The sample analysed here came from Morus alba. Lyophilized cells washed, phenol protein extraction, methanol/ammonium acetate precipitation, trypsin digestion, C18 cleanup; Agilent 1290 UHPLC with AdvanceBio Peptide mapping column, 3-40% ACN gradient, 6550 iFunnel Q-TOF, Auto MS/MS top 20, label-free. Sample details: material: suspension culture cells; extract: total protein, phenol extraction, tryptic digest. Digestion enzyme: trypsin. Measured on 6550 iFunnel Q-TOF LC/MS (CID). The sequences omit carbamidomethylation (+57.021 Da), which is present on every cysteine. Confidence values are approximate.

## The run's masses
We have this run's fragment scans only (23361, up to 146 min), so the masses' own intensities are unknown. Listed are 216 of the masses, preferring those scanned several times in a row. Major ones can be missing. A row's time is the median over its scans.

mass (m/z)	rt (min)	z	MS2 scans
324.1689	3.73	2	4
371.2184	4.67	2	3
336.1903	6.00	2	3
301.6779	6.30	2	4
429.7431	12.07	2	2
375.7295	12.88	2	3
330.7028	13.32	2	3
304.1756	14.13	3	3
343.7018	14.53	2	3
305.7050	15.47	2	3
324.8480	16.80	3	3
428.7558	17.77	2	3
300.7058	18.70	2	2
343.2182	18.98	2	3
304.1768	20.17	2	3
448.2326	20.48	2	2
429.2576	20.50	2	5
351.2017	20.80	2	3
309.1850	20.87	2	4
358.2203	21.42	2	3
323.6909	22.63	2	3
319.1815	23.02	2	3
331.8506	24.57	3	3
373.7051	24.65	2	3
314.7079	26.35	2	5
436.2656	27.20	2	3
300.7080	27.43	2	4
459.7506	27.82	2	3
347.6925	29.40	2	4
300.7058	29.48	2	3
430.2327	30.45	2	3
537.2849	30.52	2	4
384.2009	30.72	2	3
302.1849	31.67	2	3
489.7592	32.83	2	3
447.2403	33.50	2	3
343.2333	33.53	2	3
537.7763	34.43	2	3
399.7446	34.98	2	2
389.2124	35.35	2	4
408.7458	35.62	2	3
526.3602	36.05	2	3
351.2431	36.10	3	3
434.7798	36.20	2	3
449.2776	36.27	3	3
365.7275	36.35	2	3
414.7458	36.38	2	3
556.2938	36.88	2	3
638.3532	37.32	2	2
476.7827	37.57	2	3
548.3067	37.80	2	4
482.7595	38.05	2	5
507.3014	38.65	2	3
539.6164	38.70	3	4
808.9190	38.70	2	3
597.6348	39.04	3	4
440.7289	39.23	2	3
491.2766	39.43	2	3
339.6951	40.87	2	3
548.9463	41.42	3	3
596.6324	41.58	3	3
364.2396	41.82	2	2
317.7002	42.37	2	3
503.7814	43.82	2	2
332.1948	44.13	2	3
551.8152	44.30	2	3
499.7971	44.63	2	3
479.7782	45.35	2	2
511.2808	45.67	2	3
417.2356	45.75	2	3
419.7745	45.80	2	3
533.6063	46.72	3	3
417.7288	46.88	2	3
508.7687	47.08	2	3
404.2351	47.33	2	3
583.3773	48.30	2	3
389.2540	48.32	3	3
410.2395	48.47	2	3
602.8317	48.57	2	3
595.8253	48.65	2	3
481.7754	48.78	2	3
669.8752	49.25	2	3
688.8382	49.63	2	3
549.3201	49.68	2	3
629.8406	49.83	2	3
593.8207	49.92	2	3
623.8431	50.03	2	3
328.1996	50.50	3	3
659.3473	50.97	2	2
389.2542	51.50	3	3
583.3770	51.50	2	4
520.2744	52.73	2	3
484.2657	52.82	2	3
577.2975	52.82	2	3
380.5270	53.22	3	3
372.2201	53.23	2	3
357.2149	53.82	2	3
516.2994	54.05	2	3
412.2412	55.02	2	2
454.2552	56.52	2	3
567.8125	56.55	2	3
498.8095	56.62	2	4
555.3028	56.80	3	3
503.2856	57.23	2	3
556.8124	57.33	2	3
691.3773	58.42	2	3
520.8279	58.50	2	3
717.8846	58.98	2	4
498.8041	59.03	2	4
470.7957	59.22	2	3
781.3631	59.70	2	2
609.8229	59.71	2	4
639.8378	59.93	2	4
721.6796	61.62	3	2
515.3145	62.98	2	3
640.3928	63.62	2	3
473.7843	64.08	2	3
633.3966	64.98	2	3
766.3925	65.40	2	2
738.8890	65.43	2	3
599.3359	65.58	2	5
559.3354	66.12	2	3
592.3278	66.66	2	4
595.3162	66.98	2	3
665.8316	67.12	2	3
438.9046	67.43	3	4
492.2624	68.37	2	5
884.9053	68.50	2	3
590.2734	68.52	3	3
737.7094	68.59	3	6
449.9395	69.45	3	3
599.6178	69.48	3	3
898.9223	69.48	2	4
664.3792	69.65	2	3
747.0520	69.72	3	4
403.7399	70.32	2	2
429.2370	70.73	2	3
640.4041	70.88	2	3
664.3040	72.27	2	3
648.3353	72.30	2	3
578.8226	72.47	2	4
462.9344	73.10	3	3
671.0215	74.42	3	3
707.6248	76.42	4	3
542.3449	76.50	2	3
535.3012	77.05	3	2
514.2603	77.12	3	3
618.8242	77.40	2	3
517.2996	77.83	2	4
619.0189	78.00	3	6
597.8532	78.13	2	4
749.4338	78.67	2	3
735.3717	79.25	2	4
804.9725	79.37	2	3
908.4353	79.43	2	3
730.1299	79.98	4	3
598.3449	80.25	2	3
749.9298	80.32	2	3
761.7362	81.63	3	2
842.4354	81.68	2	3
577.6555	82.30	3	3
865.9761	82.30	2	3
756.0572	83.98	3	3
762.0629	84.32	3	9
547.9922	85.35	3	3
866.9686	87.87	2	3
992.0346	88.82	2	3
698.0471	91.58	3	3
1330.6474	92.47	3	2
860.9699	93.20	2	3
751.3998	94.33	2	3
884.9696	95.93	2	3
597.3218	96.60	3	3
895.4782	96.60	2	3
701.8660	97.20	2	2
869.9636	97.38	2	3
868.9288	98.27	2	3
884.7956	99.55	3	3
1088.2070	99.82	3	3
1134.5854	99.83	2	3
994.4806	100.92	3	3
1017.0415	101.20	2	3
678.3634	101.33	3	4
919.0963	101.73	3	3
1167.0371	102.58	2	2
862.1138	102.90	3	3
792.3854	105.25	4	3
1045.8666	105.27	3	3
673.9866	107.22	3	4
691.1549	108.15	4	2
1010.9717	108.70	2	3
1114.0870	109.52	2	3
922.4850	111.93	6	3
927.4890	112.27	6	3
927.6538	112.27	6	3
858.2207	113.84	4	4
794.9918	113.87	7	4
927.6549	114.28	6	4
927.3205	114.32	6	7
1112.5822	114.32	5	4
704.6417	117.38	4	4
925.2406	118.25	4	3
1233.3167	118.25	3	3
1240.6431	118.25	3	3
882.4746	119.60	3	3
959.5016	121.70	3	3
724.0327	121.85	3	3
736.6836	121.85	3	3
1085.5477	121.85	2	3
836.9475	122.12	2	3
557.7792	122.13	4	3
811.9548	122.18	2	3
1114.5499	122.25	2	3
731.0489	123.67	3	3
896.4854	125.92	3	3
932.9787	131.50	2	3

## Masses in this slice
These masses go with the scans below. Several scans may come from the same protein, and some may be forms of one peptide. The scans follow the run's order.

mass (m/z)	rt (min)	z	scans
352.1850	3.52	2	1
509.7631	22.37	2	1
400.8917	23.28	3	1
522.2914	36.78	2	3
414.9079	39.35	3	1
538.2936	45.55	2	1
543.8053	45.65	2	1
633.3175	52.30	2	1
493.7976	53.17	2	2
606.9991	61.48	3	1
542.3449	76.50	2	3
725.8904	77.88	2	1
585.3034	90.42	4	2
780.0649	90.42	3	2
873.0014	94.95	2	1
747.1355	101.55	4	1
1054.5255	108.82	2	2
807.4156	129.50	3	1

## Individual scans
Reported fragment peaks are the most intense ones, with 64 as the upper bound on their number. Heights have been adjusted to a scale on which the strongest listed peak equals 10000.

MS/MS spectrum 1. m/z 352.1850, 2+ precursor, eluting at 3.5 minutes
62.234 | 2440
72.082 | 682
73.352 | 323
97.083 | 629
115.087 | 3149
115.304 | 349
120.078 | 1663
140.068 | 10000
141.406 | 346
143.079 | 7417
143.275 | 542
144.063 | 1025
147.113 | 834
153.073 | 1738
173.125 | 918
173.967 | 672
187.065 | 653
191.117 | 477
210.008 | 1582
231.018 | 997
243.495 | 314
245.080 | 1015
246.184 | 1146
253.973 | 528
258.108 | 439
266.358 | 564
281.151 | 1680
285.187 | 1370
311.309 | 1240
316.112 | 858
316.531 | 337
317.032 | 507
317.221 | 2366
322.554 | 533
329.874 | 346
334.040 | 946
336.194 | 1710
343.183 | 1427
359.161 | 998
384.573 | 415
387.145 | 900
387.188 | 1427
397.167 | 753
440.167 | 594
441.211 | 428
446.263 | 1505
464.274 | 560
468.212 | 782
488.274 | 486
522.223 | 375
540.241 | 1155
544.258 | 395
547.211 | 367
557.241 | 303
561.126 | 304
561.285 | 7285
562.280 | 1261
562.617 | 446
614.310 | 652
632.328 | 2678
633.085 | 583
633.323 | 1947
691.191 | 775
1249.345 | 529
Peptide: AADEAVK
Probability correct: 0.99
Annotation:
72.082 immonium V
115.087 a2
143.079 b2
147.113 y1
246.184 y2
258.108 b3
281.151 y5^2
317.221 y3
343.183 prec-H2O^2
387.145 b4
446.263 y4
544.258 y5-NH3
561.285 y5
614.310 y6-H2O
632.328 y6

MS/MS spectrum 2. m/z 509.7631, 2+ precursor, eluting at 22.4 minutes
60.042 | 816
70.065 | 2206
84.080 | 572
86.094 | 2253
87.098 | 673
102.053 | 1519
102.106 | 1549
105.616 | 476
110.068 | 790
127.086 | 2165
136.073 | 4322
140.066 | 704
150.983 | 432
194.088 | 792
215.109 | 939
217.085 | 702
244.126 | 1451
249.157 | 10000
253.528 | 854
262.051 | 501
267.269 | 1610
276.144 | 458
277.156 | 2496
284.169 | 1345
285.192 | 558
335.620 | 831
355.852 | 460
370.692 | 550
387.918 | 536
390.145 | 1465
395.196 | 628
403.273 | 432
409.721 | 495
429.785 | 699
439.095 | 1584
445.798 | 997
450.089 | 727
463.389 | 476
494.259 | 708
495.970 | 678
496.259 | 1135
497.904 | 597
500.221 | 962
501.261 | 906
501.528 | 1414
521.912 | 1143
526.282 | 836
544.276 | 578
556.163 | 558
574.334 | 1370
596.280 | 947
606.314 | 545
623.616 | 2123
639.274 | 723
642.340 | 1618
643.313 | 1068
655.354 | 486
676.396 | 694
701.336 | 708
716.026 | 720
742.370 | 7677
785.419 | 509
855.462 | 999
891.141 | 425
Peptide: YISELEHK
Probability correct: 0.95
Annotation:
84.080 immonium K-NH3
86.094 immonium L/I
136.073 immonium Y
249.157 a2
277.156 b2
284.169 y2
606.314 b5
655.354 y5
742.370 y6
855.462 y7

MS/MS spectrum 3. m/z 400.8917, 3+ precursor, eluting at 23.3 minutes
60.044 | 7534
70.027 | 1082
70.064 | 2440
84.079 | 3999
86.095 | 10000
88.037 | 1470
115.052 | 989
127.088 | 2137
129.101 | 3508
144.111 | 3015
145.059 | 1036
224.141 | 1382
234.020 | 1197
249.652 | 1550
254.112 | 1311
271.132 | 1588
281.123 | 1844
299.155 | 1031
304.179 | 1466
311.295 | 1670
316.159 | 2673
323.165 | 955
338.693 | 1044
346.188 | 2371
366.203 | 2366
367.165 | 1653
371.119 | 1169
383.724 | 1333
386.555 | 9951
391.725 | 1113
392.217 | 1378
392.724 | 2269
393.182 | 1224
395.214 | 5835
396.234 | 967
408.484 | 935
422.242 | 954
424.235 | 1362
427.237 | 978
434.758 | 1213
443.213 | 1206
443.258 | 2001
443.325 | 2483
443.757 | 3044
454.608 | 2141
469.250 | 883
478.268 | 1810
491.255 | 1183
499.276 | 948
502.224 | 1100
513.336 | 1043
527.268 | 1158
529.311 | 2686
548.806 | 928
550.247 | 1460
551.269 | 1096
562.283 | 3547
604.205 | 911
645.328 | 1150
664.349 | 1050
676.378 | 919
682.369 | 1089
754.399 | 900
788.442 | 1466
Peptide: SGK(carb)PLLDKDGK
Probability correct: 0.35
Other possibilities: none of these (0.65)
Annotation:
60.044 a1
70.064 immonium P
84.079 immonium K-NH3
86.095 immonium L/I
129.101 y1-H2O
145.059 b2
316.159 b3
395.214 prec-NH3^3
443.258 y8^2
499.276 b9^2
548.806 y10-NH3^2
562.283 y5
682.369 internal-PLLDKD
754.399 b7
788.442 y7

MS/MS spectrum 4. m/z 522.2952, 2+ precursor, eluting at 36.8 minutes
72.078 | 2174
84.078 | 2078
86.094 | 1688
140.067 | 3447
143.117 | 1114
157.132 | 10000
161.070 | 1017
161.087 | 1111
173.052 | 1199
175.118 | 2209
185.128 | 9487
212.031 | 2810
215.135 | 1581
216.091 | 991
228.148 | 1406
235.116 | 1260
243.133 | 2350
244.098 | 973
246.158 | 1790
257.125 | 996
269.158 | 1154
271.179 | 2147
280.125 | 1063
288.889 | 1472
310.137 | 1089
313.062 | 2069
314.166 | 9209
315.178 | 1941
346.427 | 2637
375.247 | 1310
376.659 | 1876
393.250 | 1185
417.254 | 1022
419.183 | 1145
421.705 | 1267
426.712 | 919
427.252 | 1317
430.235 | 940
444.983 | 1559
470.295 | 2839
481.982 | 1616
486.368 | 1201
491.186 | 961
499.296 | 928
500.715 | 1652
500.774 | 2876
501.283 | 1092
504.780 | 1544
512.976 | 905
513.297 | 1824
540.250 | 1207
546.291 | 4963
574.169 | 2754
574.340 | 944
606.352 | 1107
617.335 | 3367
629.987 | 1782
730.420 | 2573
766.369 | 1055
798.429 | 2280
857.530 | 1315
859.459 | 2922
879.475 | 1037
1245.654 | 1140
Peptide: ALEIAEK(carb)AR
Probability correct: 0.90
Annotation:
86.094 immonium L/I
157.132 a2
175.118 y1
185.128 b2
243.133 internal-LE
246.158 y2
314.166 b3
417.254 y3
427.252 b4
430.235 y7^2
513.297 prec-H2O^2
546.291 y4
617.335 y5
730.420 y6
798.429 b7
859.459 y7

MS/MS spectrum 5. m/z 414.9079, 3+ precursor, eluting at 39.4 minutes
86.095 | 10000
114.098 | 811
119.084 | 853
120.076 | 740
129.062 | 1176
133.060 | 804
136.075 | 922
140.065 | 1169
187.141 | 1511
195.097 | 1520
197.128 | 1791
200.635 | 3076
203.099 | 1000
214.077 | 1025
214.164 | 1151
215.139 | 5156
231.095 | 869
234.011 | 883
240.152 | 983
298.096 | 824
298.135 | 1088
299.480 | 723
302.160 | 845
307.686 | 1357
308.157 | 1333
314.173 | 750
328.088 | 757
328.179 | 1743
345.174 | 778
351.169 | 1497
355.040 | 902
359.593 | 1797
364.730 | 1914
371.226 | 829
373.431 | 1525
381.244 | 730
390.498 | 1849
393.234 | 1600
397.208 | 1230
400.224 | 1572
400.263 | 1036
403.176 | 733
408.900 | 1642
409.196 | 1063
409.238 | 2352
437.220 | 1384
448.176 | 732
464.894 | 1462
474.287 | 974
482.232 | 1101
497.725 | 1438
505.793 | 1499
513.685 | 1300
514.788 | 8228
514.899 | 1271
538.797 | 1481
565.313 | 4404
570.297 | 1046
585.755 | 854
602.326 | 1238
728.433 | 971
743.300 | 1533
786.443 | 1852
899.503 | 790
Peptide: LTEIALSDPKR
Probability correct: 0.98
Annotation:
86.095 immonium L/I
187.141 a2
197.128 b2-H2O
200.635 y3^2
215.139 b2
231.095 internal-TE
314.173 internal-EIA
400.263 y3
408.900 prec-H2O^3
409.238 prec-NH3^3
505.793 y9-H2O^2
514.788 y9^2
565.313 y10^2
602.326 y5
728.433 b7
786.443 y7

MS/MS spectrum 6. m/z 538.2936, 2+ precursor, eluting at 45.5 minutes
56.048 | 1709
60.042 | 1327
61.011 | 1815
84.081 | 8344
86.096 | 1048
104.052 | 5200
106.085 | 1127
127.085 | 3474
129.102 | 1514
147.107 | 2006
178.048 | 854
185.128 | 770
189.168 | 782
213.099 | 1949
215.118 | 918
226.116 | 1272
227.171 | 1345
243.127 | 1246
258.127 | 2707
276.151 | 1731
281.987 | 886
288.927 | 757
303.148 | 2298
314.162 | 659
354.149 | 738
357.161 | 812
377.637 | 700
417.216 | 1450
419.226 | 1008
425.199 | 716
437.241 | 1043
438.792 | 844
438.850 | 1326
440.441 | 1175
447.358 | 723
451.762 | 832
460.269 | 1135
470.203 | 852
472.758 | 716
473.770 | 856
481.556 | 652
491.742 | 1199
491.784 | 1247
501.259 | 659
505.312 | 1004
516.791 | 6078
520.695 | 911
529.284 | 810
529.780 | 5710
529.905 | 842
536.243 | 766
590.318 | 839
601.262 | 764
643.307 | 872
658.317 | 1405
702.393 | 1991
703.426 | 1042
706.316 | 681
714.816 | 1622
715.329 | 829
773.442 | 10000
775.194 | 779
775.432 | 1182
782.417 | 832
Peptide: MK(carb)ALEIAEK
Probability correct: 0.45
Other possibilities: none of these (0.55)
Annotation:
84.081 immonium K-NH3
86.096 immonium L/I
104.052 immonium M
129.102 y1-H2O
276.151 y2
303.148 b2
460.269 y4
529.284 prec-H2O^2
702.393 y6
782.417 b7-H2O

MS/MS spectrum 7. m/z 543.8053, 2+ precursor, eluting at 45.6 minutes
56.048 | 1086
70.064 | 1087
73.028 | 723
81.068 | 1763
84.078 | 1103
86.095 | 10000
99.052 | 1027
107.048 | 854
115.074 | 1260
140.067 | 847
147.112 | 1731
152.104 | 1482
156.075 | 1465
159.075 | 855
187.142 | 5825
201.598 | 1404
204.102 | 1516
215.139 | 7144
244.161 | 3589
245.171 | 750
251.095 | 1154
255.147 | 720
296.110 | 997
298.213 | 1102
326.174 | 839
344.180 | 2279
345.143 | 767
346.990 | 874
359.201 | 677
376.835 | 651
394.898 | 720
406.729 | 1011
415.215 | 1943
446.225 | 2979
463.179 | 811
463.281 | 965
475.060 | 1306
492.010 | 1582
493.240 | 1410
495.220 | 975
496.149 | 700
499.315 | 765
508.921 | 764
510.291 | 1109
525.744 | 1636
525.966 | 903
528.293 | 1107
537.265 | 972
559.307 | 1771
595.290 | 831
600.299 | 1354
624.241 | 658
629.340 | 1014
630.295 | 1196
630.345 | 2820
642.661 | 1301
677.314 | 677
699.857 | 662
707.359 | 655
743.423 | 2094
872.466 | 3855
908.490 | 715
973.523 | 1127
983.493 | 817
Against scan 5, this peptide measures about 156.11 Da lighter. Recurring here: scan 5's b2. Shifted by that mass: that scan's y3 to 244.161 (y2 here), y5 to 446.225 (y4 here), y7 to 630.345 (y6 here).
Peptide: LTEIALSDPK
Probability correct: 0.99
Annotation:
70.064 immonium P
86.095 immonium L/I
147.112 y1
187.142 a2
215.139 b2
244.161 y2
298.213 internal-IAL
326.174 b3-H2O
344.180 b3
415.215 internal-TEIA
446.225 y4
510.291 b5-H2O
528.293 b5
559.307 y5
630.345 y6
743.423 y7
872.466 y8
973.523 y9

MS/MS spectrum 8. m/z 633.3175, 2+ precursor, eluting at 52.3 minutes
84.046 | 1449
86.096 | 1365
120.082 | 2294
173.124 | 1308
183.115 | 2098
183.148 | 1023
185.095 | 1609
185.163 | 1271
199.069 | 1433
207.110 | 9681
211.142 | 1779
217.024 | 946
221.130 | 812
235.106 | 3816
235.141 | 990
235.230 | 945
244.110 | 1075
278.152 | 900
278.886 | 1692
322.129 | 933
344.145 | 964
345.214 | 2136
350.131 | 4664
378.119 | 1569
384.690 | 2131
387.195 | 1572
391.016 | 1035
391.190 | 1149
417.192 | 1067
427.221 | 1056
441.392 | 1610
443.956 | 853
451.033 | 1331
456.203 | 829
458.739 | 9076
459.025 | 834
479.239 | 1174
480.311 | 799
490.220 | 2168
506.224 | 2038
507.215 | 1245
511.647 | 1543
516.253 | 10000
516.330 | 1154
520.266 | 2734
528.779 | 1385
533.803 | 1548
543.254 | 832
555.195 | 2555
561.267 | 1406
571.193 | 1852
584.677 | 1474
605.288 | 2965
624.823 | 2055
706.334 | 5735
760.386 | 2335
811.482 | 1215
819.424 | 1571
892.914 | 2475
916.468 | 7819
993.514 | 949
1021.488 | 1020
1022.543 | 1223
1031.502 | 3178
Peptide: no confident match

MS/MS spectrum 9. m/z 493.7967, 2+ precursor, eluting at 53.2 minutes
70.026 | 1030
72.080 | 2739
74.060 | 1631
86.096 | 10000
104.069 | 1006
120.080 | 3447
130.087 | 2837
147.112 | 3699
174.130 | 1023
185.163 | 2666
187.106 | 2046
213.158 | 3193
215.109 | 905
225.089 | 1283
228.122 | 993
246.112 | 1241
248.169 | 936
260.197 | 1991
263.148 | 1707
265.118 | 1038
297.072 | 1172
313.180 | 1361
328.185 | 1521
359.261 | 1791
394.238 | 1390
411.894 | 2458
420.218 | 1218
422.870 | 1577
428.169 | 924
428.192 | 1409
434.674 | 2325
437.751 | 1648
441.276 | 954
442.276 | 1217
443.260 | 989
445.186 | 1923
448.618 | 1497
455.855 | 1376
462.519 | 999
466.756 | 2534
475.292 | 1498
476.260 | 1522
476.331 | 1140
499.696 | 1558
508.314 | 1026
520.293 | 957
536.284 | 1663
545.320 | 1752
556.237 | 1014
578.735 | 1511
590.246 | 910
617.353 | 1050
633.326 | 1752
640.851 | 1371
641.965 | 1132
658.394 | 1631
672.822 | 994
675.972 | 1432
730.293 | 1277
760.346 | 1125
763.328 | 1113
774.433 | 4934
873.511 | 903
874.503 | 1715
Peptide: LVDLALASGK
Probability correct: 0.98
Annotation:
72.080 immonium V
86.096 immonium L/I
130.087 y1-NH3
147.112 y1
185.163 a2
187.106 y2-NH3
213.158 b2
328.185 b3
441.276 b4
475.292 y5
774.433 y8
873.511 y9

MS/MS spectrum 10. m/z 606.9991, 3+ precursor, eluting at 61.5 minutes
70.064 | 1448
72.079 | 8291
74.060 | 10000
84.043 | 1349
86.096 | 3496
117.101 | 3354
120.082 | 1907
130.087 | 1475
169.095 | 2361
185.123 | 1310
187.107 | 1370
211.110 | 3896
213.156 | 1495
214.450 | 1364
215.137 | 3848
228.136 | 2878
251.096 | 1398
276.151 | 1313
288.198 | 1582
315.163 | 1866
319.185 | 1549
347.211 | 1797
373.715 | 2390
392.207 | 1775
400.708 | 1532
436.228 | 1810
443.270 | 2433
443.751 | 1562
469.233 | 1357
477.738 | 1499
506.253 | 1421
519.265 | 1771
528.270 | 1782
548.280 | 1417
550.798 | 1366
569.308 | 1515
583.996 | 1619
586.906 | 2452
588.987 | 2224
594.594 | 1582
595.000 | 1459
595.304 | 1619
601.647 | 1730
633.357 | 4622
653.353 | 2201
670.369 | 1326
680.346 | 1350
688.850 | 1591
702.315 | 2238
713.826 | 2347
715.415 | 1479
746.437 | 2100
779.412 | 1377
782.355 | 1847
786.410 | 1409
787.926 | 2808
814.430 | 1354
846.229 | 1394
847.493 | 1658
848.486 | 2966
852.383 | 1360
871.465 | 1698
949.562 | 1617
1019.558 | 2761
Peptide: VQTLQTEATTLSAQVTK
Probability correct: 0.90
Annotation:
72.079 immonium V
74.060 y1^2
86.096 immonium L/I
130.087 y1-NH3
211.110 b2-NH3
228.136 b2
633.357 y6
653.353 b6-H2O
746.437 y7
787.926 y15-NH3^2
847.493 y8
871.465 b8
1019.558 y10

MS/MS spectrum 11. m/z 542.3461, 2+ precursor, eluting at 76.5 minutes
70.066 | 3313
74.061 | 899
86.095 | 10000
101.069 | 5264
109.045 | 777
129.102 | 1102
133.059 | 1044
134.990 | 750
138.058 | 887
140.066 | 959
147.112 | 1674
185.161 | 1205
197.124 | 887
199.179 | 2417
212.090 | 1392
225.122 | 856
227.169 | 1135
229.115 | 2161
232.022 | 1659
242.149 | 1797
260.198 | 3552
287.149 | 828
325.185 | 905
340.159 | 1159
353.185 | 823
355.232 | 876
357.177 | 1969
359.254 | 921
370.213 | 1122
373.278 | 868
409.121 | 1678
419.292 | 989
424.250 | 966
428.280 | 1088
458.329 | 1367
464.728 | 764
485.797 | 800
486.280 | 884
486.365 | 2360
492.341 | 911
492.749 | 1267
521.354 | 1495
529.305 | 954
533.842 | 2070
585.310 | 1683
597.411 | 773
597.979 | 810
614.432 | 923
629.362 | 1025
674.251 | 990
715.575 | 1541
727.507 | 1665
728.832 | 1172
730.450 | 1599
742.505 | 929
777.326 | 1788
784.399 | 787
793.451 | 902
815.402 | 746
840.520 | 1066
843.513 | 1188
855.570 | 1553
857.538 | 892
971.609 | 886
Peptide: LDQLQLLLK
Probability correct: 0.99
Annotation:
86.095 immonium L/I
129.102 y1-H2O
147.112 y1
229.115 b2
260.198 y2
355.232 internal-LQL
357.177 b3
373.278 y3
428.280 y7^2
485.797 y8^2
486.365 y4
614.432 y5
727.507 y6
855.570 y7

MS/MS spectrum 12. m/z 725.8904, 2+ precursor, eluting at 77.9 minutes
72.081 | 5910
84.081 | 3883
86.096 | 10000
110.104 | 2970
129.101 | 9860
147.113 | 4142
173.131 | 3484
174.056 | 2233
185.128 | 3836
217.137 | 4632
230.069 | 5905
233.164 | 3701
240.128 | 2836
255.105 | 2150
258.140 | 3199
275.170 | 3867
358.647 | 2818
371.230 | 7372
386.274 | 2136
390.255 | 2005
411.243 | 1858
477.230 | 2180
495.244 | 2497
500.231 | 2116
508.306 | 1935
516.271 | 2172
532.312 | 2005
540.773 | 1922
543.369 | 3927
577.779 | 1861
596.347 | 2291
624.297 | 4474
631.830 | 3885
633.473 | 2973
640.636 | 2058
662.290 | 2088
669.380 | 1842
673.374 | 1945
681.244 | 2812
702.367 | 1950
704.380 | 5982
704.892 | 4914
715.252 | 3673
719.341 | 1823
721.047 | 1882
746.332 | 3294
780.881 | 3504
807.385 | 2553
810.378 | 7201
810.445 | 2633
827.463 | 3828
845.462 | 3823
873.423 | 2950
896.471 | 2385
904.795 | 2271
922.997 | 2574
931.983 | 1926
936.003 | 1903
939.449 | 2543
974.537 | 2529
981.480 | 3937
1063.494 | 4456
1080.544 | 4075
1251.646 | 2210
Peptide: VTGIVK(carb)WFSDQK
Probability correct: 0.90
Annotation:
72.081 immonium V
84.081 immonium K-NH3
86.096 immonium L/I
129.101 y1-H2O
147.113 y1
173.131 a2
258.140 b3
275.170 y2
371.230 b4
477.230 y4
540.773 y8^2
624.297 y5
810.378 y6
810.445 b7-NH3
827.463 b7
974.537 b8
981.480 y7
1080.544 y8

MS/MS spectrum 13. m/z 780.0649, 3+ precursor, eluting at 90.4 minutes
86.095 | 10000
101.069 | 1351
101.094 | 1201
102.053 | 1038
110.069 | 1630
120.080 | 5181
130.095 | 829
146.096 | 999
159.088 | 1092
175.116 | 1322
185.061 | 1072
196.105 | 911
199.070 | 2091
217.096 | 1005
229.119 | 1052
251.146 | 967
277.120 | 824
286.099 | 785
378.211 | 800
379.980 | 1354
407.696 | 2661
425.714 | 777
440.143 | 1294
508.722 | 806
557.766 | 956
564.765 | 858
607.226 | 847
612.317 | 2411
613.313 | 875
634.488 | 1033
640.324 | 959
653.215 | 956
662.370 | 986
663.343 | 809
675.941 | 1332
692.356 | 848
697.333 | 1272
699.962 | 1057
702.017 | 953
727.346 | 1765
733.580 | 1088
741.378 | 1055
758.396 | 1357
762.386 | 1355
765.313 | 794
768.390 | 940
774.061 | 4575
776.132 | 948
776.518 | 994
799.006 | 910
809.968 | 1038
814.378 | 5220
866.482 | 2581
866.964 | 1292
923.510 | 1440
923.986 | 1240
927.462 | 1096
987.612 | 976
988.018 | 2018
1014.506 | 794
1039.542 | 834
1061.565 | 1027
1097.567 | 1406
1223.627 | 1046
Peptide: ESFQN(deam)GTLHLIGLLSDGGVHSR
Probability correct: 0.95
Annotation:
86.095 immonium L/I
101.069 immonium Q
102.053 a1
110.069 immonium H
120.080 immonium F
175.116 y1
199.070 b2-H2O
407.696 y8^2
564.765 b10^2
607.226 b5
612.317 y6
662.370 y13^2
727.346 y7
765.313 b7
774.061 prec-H2O^3
814.378 y8
866.482 y17^2
923.986 y18^2
927.462 y9
988.018 y19^2
1061.565 y20^2
1097.567 y11
1223.627 b11-H2O

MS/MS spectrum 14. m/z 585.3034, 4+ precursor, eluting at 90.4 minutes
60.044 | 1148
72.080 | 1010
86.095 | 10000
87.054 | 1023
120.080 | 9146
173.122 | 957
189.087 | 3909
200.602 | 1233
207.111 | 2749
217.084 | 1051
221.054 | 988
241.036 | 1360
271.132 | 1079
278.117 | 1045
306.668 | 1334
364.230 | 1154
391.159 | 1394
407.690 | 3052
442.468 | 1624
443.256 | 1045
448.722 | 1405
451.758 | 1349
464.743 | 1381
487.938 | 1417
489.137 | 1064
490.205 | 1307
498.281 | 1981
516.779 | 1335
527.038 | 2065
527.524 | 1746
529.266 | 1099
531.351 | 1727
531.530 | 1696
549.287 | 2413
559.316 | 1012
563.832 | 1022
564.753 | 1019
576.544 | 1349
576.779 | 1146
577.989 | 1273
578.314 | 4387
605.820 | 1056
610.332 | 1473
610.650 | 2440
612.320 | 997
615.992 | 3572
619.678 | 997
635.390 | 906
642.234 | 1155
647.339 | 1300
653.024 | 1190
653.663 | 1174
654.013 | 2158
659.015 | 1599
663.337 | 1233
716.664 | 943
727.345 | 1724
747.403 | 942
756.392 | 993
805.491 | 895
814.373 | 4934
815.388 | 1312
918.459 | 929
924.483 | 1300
Peptide: ESFQNGTLHLIGLLSDGGVHSR with an M+1 precursor
Probability correct: 0.40
Other possibilities: ESFQN(deam)GTLHLIGLLSDGGVHSR (0.40); ESFQ(deam)NGTLHLIGLLSDGGVHSR (0.05); none of these (0.15)
Annotation (best match):
60.044 immonium S
72.080 immonium V
86.095 immonium L/I
87.054 immonium N
120.080 immonium F
189.087 a2
217.084 b2
306.668 y6^2
407.690 y8^2
498.281 y4
549.287 y11^2
577.989 y17^3
605.820 y12^2
612.320 y6
615.992 y18^3
727.345 y7
814.373 y8

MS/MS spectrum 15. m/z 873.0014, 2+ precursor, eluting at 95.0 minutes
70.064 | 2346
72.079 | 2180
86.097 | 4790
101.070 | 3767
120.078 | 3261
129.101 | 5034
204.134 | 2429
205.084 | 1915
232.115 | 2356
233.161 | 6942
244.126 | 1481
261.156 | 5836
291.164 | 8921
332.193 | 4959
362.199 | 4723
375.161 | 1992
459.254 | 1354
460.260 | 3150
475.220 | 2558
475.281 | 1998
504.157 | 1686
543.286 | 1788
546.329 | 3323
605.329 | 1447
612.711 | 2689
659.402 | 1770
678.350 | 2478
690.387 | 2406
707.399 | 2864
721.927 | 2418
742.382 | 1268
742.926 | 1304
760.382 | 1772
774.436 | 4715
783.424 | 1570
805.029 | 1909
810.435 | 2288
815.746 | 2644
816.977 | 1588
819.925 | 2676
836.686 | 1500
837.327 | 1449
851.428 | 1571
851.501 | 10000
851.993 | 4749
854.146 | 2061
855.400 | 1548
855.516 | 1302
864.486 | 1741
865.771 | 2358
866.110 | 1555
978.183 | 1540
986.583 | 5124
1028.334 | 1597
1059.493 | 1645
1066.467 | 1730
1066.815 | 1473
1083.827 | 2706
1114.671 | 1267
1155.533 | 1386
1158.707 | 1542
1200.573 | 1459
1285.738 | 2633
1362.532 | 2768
Peptide: IFAQGAK(carb)LVDLALASGK
Probability correct: 0.85
Other possibilities: none of these (0.15)
Annotation:
72.079 immonium V
86.097 immonium L/I
101.070 immonium Q
120.078 immonium F
129.101 y1-H2O
204.134 y2
233.161 a2
261.156 b2
291.164 y3
332.193 b3
362.199 y4
460.260 b4
475.281 y5
546.329 y6
659.402 y7
707.399 y14^2
742.382 b7-NH3
742.926 y15^2
774.436 y8
864.486 prec-NH3^2
986.583 y10
1285.738 y13

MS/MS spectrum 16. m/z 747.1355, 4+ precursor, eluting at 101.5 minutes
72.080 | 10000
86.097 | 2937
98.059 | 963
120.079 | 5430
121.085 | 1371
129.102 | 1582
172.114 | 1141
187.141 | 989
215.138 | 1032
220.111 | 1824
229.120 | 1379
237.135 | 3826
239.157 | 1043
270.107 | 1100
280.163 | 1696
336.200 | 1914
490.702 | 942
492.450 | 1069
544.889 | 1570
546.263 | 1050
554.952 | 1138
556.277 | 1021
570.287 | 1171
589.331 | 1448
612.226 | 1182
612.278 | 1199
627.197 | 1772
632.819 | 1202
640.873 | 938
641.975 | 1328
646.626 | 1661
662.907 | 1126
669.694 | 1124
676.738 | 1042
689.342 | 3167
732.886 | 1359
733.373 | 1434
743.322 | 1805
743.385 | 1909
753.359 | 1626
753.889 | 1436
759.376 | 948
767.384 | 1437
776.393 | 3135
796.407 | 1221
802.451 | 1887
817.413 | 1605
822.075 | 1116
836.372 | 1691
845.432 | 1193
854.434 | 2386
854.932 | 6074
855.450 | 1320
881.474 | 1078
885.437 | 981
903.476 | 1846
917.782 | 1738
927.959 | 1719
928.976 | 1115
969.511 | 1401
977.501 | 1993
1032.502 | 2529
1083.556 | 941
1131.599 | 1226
Peptide: VHVLTDGRDVLDGSSVGFVETLENDLAK
Probability correct: 0.90
Annotation:
72.080 immonium V
86.097 immonium L/I
120.079 immonium F
129.102 y1-H2O
187.141 internal-LT-CO
215.138 internal-LT
237.135 b2
336.200 b3
689.342 y6
732.886 b14^2
767.384 b15-H2O^2
776.393 b15^2
796.407 y15-NH3^2
817.413 b16-NH3^2
845.432 b17-H2O^2
854.434 b17^2
903.476 y8
927.959 b18^2
977.501 b19^2
1032.502 y9
1083.556 b21-H2O^2
1131.599 y10

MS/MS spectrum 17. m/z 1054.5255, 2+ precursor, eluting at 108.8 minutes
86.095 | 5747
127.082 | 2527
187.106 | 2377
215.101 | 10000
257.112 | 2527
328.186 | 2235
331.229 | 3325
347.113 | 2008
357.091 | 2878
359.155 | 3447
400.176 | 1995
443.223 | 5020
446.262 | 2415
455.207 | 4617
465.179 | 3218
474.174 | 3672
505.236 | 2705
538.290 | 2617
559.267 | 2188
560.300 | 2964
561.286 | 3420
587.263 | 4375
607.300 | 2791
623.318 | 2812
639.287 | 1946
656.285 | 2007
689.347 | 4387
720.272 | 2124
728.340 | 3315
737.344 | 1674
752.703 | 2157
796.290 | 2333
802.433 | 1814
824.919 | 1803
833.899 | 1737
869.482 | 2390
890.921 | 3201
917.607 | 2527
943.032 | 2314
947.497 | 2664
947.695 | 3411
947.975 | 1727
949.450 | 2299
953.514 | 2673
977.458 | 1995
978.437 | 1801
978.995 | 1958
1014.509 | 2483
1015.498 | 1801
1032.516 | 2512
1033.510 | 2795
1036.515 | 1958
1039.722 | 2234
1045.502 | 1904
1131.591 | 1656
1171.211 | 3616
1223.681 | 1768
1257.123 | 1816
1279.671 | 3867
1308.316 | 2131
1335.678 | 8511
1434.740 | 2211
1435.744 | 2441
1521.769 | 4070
Compared with scan 16, the neutral mass is about 877.48 Da lighter. Shared peaks include scan 16's y6, y9 and y10.
Peptide: DVLDGSSVGFVETLENDLAK
Probability correct: 0.99
Annotation:
86.095 immonium L/I
187.106 a2
215.101 b2
328.186 b3
331.229 y3
443.223 b4
446.262 y4
559.267 a6
560.300 y5
587.263 b6
656.285 b7-H2O
689.347 y6
802.433 y7
824.919 y16-NH3^2
890.921 y17^2
977.458 b10
1014.509 y9-H2O
1015.498 y9-NH3
1032.516 y9
1033.510 y9 iso1
1045.502 prec-H2O^2
1131.591 y10
1335.678 y12
1434.740 y13
1435.744 y13 iso1
1521.769 y14

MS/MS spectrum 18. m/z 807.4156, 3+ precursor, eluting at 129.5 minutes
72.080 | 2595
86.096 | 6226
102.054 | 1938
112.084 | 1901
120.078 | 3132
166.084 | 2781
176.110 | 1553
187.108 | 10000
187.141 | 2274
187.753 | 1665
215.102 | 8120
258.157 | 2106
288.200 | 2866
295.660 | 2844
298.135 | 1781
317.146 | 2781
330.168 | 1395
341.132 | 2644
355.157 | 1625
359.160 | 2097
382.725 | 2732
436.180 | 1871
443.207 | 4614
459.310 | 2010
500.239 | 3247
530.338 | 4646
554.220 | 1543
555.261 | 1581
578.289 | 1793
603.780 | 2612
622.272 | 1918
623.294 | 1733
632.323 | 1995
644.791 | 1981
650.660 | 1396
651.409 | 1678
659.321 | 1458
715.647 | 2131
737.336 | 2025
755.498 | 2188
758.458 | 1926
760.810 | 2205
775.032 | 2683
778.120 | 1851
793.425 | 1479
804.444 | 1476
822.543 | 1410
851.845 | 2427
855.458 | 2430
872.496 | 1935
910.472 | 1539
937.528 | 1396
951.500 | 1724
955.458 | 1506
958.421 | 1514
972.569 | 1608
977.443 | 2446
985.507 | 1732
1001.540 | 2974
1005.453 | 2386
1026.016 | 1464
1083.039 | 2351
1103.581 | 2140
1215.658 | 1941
Compared with scan 17, the neutral mass is about 312.19 Da heavier. The peaks in common include that scan's b2 and b10. Shifted by that mass: scan 17's y4 to 758.458 (y6 here), y5 to 872.496 (y7 here), y6 to 1001.540 (y8 here).
Peptide: DVLDGSSVGFVETLENDLAK(carb)LR
Probability correct: 0.90
Annotation:
72.080 immonium V
86.096 immonium L/I
102.054 immonium E
187.108 a2
215.102 b2
288.200 y2
330.168 internal-VET
443.207 b4
459.310 y3
500.239 b5
530.338 y4
758.458 y6
855.458 y7-NH3
872.496 y7
977.443 b10
1001.540 y8
1103.581 y20^2
1215.658 y10

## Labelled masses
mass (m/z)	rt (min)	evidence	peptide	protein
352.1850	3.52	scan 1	AADEAVK	2,3-bisphosphoglycerate-independent phosphoglycerate mutase (W9SCE4)
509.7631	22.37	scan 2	YISELEHK	Putative transcription factor PosF21 (W9SFG5)
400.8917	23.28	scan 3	SGK(carb)PLLDKDGK (only a guess)	2,3-bisphosphoglycerate-independent phosphoglycerate mutase (W9SCE4), if the peptide is right
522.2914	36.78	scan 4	ALEIAEK(carb)AR	2,3-bisphosphoglycerate-independent phosphoglycerate mutase (W9SCE4)
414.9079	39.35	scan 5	LTEIALSDPKR	Putative transcription factor PosF21 (W9SFG5)
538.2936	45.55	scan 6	MK(carb)ALEIAEK (only a guess)	2,3-bisphosphoglycerate-independent phosphoglycerate mutase (W9SCE4), if the peptide is right
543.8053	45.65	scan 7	LTEIALSDPK	Putative transcription factor PosF21 (W9SFG5)
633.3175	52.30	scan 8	unknown	-
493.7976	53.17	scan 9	LVDLALASGK	2,3-bisphosphoglycerate-independent phosphoglycerate mutase (W9SCE4)
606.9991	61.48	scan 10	VQTLQTEATTLSAQVTK	Putative transcription factor PosF21 (W9SFG5)
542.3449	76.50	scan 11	LDQLQLLLK	2,3-bisphosphoglycerate-independent phosphoglycerate mutase (W9SCE4)
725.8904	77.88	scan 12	VTGIVK(carb)WFSDQK	Glycine-rich protein 2b (W9QKF3)
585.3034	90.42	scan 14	ESFQNGTLHLIGLLSDGGVHSR with an M+1 precursor (modification uncertain)	2,3-bisphosphoglycerate-independent phosphoglycerate mutase (W9SCE4)
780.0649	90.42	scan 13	ESFQN(deam)GTLHLIGLLSDGGVHSR	2,3-bisphosphoglycerate-independent phosphoglycerate mutase (W9SCE4)
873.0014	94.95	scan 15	IFAQGAK(carb)LVDLALASGK	2,3-bisphosphoglycerate-independent phosphoglycerate mutase (W9SCE4)
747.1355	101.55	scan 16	VHVLTDGRDVLDGSSVGFVETLENDLAK	2,3-bisphosphoglycerate-independent phosphoglycerate mutase (W9SCE4)
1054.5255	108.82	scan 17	DVLDGSSVGFVETLENDLAK	2,3-bisphosphoglycerate-independent phosphoglycerate mutase (W9SCE4)
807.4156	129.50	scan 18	DVLDGSSVGFVETLENDLAK(carb)LR	2,3-bisphosphoglycerate-independent phosphoglycerate mutase (W9SCE4)

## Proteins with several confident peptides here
- Scans 1, 4, 9, 11, 13, 14, 15, 16, 17 and 18: 9 peptides of 2,3-bisphosphoglycerate-independent phosphoglycerate mutase (L484_022764, W9SCE4, Morus notabilis). These scans cover residues 93-109, 121-151, 163-192, 403-411 and 447-453 of its 559 residues. Scans 3 and 6 may belong here too.
- Scans 2, 5, 7 and 10: 4 peptides of Putative transcription factor PosF21 (L484_019401, W9SFG5, Morus notabilis). These scans cover residues 368-378 and 399-423 of its 546 residues.